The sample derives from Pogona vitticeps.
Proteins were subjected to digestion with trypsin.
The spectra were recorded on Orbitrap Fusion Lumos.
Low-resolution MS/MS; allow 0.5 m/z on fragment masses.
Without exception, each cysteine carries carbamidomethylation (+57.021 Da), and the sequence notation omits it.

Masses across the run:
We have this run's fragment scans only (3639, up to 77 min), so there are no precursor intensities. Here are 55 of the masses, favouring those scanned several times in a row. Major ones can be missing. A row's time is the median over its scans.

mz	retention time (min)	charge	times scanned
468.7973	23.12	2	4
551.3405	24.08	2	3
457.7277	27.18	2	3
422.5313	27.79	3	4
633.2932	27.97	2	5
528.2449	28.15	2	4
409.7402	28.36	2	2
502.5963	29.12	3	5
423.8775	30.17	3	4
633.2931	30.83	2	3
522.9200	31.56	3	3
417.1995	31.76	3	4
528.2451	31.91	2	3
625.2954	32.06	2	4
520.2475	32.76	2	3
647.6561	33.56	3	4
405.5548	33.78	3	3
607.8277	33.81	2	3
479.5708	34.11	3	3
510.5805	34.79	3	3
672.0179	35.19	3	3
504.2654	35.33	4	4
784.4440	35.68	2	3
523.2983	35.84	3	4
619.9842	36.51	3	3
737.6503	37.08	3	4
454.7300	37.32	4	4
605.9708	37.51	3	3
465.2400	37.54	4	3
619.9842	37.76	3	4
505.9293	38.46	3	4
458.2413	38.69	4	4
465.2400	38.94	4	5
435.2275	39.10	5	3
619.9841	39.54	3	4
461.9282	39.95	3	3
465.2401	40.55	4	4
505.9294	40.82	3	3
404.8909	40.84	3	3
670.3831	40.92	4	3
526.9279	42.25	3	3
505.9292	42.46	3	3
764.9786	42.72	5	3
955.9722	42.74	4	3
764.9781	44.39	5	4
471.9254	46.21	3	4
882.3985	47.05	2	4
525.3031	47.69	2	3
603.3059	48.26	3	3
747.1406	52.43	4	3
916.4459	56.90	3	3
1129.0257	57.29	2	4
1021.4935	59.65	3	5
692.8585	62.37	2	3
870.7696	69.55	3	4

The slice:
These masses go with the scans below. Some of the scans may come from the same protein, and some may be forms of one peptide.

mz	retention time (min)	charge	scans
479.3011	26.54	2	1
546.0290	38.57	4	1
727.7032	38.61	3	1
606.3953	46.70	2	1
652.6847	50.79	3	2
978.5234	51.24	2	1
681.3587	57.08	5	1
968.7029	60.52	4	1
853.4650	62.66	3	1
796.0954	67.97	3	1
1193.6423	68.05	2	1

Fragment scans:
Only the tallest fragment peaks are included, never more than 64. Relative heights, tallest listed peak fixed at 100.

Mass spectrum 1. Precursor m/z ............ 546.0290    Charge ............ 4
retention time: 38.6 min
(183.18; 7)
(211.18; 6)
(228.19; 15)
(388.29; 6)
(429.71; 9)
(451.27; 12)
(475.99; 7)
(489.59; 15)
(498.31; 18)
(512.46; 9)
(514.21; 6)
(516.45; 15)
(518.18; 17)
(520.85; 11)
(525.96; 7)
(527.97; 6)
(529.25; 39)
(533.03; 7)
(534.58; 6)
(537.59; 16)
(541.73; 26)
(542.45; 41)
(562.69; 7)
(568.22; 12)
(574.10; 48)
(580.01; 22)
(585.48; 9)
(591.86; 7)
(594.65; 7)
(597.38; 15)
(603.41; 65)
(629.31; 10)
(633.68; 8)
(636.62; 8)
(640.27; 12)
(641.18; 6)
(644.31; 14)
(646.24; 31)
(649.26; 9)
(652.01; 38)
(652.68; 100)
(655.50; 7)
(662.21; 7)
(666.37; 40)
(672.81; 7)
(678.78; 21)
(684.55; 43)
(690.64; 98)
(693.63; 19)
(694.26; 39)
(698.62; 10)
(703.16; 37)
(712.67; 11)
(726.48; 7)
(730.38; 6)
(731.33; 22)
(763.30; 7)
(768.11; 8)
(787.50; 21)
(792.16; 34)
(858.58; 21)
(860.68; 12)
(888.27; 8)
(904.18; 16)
Proposed sequence: LNFSHGTHEYHAGTIKNVR [0.99]
Protein: Pyruvate kinase (PKM, A0ABM5EXZ5)
Fragment assignments:
y3 388.29
y4 516.45
y5 629.31
y6 730.38
y7 787.50
y8 858.58
y10²⁺ 580.01
y11²⁺ 644.31
y13²⁺ 763.30
y14²⁺ 792.16
y15²⁺ 860.68
y15³⁺ 574.10
y16²⁺ 904.18
y16³⁺ 603.41
y17³⁺ 652.01
b2 228.19
b9²⁺ 512.46
b13²⁺ 726.48
b2-NH3 211.18
y9²⁺ or y4-H2O 498.31
precursor-H2O⁴⁺ 541.73

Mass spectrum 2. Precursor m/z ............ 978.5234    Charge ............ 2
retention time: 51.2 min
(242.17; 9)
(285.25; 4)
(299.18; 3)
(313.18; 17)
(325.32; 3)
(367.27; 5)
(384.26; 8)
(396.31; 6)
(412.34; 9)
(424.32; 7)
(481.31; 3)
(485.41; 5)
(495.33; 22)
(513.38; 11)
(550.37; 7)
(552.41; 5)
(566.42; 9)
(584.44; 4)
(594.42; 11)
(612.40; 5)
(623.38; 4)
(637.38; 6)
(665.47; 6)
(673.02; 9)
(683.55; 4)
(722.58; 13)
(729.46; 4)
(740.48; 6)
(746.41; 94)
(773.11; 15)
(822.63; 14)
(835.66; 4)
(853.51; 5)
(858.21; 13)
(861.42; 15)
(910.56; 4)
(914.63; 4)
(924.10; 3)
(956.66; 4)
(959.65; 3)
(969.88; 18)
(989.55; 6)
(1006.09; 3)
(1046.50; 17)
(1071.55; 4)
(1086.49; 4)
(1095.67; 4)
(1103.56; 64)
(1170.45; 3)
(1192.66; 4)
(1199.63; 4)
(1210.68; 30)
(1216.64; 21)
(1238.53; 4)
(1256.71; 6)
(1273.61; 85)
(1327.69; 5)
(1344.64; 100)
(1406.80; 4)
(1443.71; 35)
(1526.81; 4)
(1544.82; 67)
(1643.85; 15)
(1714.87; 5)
Proposed sequence: AGIAVTVAGLGGKDPVQCSR [0.99]
Protein: protein deglycase (PARK7, A0A6J0U6X8)
Fragment assignments:
y4 550.37
y6 746.41
y7 861.42
y8 989.55
y9 1046.50
y10 1103.56
y10²⁺ 552.41
y11 1216.64
y12 1273.61
y12²⁺ 637.38
y13 1344.64
y13²⁺ 673.02
y14 1443.71
y15 1544.82
y15²⁺ 773.11
y16 1643.85
y16²⁺ 822.63
y17 1714.87
y17²⁺ 858.21
y18²⁺ 914.63
b3 242.17
b4 313.18
b5 412.34
b6 513.38
b7 612.40
b8 683.55
b9 740.48
b10 853.51
b11 910.56
b13 1095.67
b14 1210.68
b16 1406.80
y6-NH3 729.46
y10-NH3 1086.49
y11-NH3 1199.63
y12-NH3 1256.71
y13-NH3 1327.69
y15-H2O 1526.81
b6-H2O 495.33
b7-H2O 594.42
b8-H2O 665.47
b10-H2O 835.66
b14-H2O 1192.66
a4 285.25
a5 384.26
a6 485.41
a7 584.44
y14²⁺ or b9-H2O 722.58

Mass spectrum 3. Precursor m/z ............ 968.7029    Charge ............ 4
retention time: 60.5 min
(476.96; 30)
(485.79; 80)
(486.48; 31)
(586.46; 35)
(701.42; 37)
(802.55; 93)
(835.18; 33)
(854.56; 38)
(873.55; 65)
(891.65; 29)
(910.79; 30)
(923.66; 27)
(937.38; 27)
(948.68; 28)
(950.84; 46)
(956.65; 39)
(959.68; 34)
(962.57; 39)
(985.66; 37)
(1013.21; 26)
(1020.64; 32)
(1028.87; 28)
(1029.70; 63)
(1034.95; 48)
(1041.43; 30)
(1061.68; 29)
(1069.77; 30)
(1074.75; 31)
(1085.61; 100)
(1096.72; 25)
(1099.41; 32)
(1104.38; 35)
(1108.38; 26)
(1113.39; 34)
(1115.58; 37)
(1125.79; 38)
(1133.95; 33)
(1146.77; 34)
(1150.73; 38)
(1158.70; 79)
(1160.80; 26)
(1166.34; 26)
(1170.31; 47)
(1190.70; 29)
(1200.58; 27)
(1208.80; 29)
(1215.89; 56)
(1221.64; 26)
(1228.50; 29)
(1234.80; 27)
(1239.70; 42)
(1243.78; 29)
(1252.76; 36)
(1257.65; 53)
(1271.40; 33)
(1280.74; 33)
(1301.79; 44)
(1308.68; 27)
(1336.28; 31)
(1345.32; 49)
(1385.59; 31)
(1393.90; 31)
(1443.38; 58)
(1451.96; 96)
Proposed sequence: EGPYVGHIMEGSPTGSTVMHVTAFDADDPATDNALLR [0.90]
Protein: Cadherin-13 (CDH13, A0A6J0UAB1)
Fragment assignments:
y5 586.46
y6 701.42
y7 802.55
y8 873.55
y10 1085.61
y11 1200.58
b12 1257.65
b20²⁺ 1034.95
b23²⁺ 1170.31
b24²⁺ 1243.78
b28²⁺ 1451.96
b24-H2O²⁺ 1234.80
b18-H2O²⁺ or b26³⁺ 891.65

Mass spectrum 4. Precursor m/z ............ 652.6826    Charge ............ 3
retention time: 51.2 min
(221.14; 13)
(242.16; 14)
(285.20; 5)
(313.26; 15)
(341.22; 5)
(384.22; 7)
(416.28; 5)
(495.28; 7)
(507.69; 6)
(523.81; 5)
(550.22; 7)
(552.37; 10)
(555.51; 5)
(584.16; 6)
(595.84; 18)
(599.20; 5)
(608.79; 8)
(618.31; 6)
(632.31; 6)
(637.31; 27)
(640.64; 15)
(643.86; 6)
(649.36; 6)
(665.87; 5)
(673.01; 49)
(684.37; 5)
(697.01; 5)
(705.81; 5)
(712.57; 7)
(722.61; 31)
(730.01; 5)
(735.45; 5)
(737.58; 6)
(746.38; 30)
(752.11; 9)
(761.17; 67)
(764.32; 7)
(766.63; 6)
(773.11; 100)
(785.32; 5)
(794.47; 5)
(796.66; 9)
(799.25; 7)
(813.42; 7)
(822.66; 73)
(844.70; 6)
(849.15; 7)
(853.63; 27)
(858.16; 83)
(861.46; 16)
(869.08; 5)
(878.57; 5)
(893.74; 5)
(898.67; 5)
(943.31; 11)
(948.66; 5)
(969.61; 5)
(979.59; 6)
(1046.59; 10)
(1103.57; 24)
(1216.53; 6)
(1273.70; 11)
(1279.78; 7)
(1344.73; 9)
Same neutral mass as scan 2, at another charge and at about the same time. Recurring here: that scan's y11, y12, y12²⁺, y13, y13²⁺, y15²⁺, y16²⁺ and y17²⁺.
Proposed sequence: AGIAVTVAGLGGKDPVQCSR [0.99]
Protein: protein deglycase (PARK7, A0A6J0U6X8)
Fragment assignments:
y4 550.22
y5 649.36
y6 746.38
y7 861.46
y9 1046.59
y9²⁺ 523.81
y10 1103.57
y10²⁺ 552.37
y11 1216.53
y11²⁺ 608.79
y12 1273.70
y12²⁺ 637.31
y13 1344.73
y13²⁺ 673.01
y14²⁺ 722.61
y15²⁺ 773.11
y16²⁺ 822.66
y17²⁺ 858.16
y19²⁺ 943.31
b3 242.16
b4 313.26
b10 853.63
y5-NH3 632.31

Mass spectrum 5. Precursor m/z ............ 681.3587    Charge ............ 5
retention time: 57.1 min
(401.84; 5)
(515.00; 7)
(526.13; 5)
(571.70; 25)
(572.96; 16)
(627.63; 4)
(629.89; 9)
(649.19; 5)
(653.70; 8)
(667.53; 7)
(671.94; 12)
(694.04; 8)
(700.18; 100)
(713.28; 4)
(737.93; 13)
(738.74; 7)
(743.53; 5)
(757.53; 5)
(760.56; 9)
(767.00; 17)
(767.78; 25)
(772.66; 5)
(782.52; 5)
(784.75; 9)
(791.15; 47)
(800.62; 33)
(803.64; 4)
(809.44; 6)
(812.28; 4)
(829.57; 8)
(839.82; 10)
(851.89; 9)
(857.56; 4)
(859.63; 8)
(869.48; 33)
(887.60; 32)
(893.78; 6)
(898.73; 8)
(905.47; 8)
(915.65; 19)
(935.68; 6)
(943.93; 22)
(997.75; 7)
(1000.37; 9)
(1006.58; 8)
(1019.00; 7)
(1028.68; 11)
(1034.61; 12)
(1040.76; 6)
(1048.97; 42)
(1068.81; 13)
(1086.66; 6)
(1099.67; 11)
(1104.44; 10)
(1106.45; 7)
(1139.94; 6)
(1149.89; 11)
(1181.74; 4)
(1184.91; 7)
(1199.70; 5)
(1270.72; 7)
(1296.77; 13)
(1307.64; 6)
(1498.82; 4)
Proposed sequence: NVREATESFASDPITYRPVAVALDTKGPEIR [0.90]
Protein: Pyruvate kinase (PKM, A0ABM5EXZ5)
Fragment assignments:
y7 800.62
y8 915.65
y9 1028.68
y9²⁺ 515.00
y10 1099.67
y17²⁺ 943.93
y18²⁺ 1000.37
y19²⁺ 1048.97
y20²⁺ 1106.45
y20³⁺ 737.93
y21²⁺ 1149.89
y21³⁺ 767.00
y23³⁺ 839.82
b8 887.60
b9 1034.61
b12 1307.64
y11-NH3 1181.74
b8-H2O 869.48

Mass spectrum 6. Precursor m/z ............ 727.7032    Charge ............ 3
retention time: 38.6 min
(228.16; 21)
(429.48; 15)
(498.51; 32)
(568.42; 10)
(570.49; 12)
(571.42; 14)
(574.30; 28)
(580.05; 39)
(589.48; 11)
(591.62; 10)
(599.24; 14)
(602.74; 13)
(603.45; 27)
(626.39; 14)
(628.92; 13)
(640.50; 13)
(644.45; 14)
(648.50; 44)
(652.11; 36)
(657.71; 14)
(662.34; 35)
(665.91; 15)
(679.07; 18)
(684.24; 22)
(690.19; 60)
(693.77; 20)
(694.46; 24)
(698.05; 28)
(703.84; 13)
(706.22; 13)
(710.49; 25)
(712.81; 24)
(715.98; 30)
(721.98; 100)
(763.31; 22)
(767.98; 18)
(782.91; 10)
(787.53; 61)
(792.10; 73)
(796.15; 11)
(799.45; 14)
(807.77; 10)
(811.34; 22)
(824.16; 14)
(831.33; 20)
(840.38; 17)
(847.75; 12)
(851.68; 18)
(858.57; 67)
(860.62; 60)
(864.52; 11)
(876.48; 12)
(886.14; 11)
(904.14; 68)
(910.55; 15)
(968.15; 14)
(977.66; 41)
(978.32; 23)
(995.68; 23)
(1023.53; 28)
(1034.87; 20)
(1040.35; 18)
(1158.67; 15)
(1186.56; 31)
The same neutral mass as scan 1, in a different charge state and at about the same time. The peaks in common include that scan's y10²⁺, y11²⁺, y13²⁺, y14²⁺, y15²⁺, y15³⁺, y16²⁺ and y17³⁺.
Proposed sequence: LNFSHGTHEYHAGTIKNVR [0.99]
Protein: Pyruvate kinase (PKM, A0ABM5EXZ5)
Fragment assignments:
y7 787.53
y8 858.57
y9²⁺ 498.51
y10 1158.67
y10²⁺ 580.05
y11²⁺ 644.45
y12²⁺ 712.81
y13²⁺ 763.31
y14²⁺ 792.10
y15²⁺ 860.62
y15³⁺ 574.30
y16²⁺ 904.14
y17²⁺ 977.66
y17³⁺ 652.11
y18²⁺ 1034.87
y18³⁺ 690.19
b2 228.16
b5 599.24
b9 1023.53
b10 1186.56
b11²⁺ 662.34
b12²⁺ 698.05
b8-H2O 876.48
b14-H2O²⁺ 767.98
precursor-H2O³⁺ 721.98

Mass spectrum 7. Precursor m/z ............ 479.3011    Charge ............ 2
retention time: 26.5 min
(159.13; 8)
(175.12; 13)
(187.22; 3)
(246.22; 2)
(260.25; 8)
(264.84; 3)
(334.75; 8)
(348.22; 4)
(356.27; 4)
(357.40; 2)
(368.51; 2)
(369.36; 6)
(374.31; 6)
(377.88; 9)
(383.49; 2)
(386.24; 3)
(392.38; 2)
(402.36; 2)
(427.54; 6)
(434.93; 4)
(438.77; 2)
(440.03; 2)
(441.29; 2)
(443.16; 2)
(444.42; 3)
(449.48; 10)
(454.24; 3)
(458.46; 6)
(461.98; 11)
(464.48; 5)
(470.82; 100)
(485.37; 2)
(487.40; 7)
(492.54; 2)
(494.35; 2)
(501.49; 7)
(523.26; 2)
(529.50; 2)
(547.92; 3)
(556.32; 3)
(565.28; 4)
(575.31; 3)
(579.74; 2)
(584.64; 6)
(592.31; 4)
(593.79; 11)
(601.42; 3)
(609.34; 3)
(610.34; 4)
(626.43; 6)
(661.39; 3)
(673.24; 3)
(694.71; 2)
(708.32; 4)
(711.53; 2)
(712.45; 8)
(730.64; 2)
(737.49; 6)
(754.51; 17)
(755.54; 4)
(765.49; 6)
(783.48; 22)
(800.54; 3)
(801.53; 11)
Proposed sequence: SVQRIKAR [0.70]
Protein: Calcium-transporting ATPase (ATP2A1, A0ABM5GSL3), if the peptide is right
Fragment assignments:
y1 175.12
y2 246.22
y3 374.31
y4 487.40
b2 187.22
b6 712.45
b7 783.48
y3-H2O 356.27
y5-NH3 626.43
y6-NH3 754.51
b4-NH3 454.24
b7-H2O 765.49
a2 159.13

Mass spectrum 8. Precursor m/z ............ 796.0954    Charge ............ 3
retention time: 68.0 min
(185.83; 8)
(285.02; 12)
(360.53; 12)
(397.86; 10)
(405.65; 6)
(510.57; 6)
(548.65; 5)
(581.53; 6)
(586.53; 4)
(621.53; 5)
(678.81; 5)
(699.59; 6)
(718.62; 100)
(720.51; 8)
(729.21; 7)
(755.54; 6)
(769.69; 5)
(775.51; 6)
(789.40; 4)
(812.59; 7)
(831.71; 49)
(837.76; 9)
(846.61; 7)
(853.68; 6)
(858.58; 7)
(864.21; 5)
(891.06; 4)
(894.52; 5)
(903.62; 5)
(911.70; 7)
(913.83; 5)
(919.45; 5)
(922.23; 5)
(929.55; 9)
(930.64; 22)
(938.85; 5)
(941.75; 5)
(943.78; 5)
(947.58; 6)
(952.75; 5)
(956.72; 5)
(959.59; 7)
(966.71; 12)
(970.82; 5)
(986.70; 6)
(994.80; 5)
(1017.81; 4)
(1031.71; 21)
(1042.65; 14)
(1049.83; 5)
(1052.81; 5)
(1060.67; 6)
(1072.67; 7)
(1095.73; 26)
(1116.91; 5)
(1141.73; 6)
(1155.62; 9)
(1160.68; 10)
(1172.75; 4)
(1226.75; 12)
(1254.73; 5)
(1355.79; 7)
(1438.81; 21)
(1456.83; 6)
Proposed sequence: ALVILAKGAEEMETVIPTDVMR [0.99]
Protein: protein deglycase (PARK7, A0A6J0U6X8)
Fragment assignments:
y5 621.53
y6 718.62
y7 831.71
y8 930.64
y9 1031.71
y10 1160.68
y13²⁺ 775.51
y16²⁺ 903.62
b5 510.57
b6 581.53
b9 837.76
b10 966.71
b11 1095.73
b11²⁺ 548.65
b12 1226.75
b13 1355.79
b14 1456.83
y16-H2O²⁺ 894.52
b14-H2O 1438.81

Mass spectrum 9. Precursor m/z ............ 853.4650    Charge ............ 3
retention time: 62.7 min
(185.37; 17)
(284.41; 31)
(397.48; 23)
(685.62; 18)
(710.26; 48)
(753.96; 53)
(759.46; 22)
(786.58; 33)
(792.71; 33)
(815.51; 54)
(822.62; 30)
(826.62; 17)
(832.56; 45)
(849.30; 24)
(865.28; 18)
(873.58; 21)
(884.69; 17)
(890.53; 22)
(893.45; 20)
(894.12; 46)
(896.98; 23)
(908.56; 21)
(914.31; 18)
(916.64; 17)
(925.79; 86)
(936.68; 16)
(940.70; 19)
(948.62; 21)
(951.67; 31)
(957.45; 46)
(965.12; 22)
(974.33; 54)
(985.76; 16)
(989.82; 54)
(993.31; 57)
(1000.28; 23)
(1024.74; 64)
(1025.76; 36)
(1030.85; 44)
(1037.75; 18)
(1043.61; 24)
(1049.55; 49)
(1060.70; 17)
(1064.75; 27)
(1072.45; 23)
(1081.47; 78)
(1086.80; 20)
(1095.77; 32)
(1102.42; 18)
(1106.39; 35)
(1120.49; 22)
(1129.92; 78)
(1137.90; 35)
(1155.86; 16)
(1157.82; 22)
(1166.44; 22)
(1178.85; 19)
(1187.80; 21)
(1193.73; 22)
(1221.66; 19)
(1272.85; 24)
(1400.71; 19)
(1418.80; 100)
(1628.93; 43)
Relative to scan 8, this peptide measures about 172.11 Da heavier. Shared peaks include scan 8's b11. Moved by the same mass, divided by the ion's charge: scan 8's y6 to 890.53 (y7 here), y8 to 1102.42 (y9 here), y16²⁺ to 989.82 (y17²⁺ here).
Proposed sequence: ALVILAKGAEEMETVIPTDVM[Oxidation]RR [0.80] / ALVILAKGAEEM[Oxidation]ETVIPTDVMRR [0.10]
These differ only in where the modification sits.
Protein: protein deglycase (PARK7, A0A6J0U6X8)
Fragment assignments (best match):
y7 890.53
y9 1102.42
y15²⁺ 896.98
y16²⁺ 925.79
y17²⁺ 989.82
y18²⁺ 1024.74
y19²⁺ 1081.47
y20²⁺ 1137.90
y20³⁺ 759.46
y21²⁺ 1187.80
b2 185.37
b3 284.41
b11 1095.77
y16-H2O²⁺ 916.64
y21-H2O²⁺ 1178.85
b10-H2O 948.62
b4 or y6²⁺ 397.48

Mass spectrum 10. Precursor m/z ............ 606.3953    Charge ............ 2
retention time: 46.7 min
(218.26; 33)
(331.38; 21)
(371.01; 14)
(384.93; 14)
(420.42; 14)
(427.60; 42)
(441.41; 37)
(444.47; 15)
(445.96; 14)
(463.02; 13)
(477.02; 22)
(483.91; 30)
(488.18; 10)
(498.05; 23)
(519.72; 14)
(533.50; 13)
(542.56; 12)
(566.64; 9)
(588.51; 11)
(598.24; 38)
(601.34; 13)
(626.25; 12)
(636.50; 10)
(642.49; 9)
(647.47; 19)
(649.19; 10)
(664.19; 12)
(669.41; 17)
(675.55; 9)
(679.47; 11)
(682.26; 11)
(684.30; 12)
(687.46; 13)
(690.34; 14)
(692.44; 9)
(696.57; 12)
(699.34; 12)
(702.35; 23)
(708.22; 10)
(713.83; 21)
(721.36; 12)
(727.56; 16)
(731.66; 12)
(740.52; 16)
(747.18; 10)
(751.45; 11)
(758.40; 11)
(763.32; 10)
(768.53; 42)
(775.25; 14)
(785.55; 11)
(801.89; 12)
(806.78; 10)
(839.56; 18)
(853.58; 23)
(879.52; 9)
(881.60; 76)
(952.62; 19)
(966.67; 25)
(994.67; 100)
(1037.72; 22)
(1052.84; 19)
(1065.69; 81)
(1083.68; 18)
Proposed sequence: [Acetyl]-ASKRALVILAK [0.98]
Protein: protein deglycase (PARK7, A0A6J0U6X8)
Fragment assignments:
y2 218.26
y3 331.38
y4 444.47
y7 727.56
b6 669.41
b7 768.53
b8 881.60
b8²⁺ 441.41
b9 994.67
b10 1065.69
b7-NH3 751.45
precursor-NH3²⁺ 598.24

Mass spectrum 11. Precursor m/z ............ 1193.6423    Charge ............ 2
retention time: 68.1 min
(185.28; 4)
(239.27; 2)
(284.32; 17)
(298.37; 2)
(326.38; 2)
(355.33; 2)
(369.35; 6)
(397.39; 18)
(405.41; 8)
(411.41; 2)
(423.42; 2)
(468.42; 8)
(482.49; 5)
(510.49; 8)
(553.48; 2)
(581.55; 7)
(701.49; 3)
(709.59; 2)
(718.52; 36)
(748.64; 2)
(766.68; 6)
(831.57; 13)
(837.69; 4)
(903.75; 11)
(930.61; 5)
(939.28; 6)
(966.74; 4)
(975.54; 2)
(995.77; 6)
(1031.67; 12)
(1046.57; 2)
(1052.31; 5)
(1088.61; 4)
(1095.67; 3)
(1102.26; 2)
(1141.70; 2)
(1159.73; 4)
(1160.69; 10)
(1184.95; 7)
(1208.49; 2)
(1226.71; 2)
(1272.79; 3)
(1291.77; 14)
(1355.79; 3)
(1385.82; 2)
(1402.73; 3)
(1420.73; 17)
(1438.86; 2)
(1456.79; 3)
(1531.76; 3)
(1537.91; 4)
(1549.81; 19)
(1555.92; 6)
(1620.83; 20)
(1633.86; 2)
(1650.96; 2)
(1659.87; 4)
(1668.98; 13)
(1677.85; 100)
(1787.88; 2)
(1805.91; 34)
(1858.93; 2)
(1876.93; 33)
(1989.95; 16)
The same neutral mass as scan 8, at another charge and at about the same time. Recurring here: scan 8's b13, b14, y6, y7, y8, y9, y10 and y16²⁺.
Proposed sequence: ALVILAKGAEEMETVIPTDVMR [0.99]
Protein: protein deglycase (PARK7, A0A6J0U6X8)
Fragment assignments:
y3 405.41
y6 718.52
y7 831.57
y8 930.61
y9 1031.67
y10 1160.69
y11 1291.77
y12 1420.73
y13 1549.81
y14 1620.83
y15 1677.85
y16 1805.91
y16²⁺ 903.75
y17 1876.93
y17²⁺ 939.28
y18 1989.95
y18²⁺ 995.77
y19²⁺ 1052.31
b2 185.28
b3 284.32
b4 397.39
b5 510.49
b6 581.55
b7 709.59
b8 766.68
b9 837.69
b10 966.74
b11 1095.67
b12 1226.71
b13 1355.79
b14 1456.79
b15 1555.92
b16 1668.98
y6-NH3 701.49
y12-H2O 1402.73
y13-H2O 1531.76
y15-H2O 1659.87
y16-H2O 1787.88
y17-H2O 1858.93
b8-H2O 748.64
b14-H2O 1438.86
b15-H2O 1537.91
b16-H2O 1650.96
a4 369.35
a5 482.49
a6 553.48
precursor-H2O²⁺ 1184.95

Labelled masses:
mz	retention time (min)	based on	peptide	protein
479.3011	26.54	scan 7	SVQRIKAR (uncertain)	ATP2A1, if the peptide is right
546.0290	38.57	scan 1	LNFSHGTHEYHAGTIKNVR	PKM
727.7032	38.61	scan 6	LNFSHGTHEYHAGTIKNVR	PKM
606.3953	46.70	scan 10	[Acetyl]-ASKRALVILAK	PARK7
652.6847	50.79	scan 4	AGIAVTVAGLGGKDPVQCSR	PARK7
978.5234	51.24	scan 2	AGIAVTVAGLGGKDPVQCSR	PARK7
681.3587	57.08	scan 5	NVREATESFASDPITYRPVAVALDTKGPEIR	PKM
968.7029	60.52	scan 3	EGPYVGHIMEGSPTGSTVMHVTAFDADDPATDNALLR	CDH13
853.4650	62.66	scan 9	ALVILAKGAEEMETVIPTDVM[Oxidation]RR (site uncertain)	PARK7
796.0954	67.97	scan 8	ALVILAKGAEEMETVIPTDVMR	PARK7
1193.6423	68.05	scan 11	ALVILAKGAEEMETVIPTDVMR	PARK7

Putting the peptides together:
- Scans 1, 5 and 6: 2 peptides of Pyruvate kinase (PKM, A0ABM5EXZ5). These scans cover residues 112-158 of its 569 residues.
- Scans 2, 4, 8, 9, 10 and 11: 4 peptides of protein deglycase (PARK7, A0A6J0U6X8). These scans cover residues 2-48 of its 189 residues.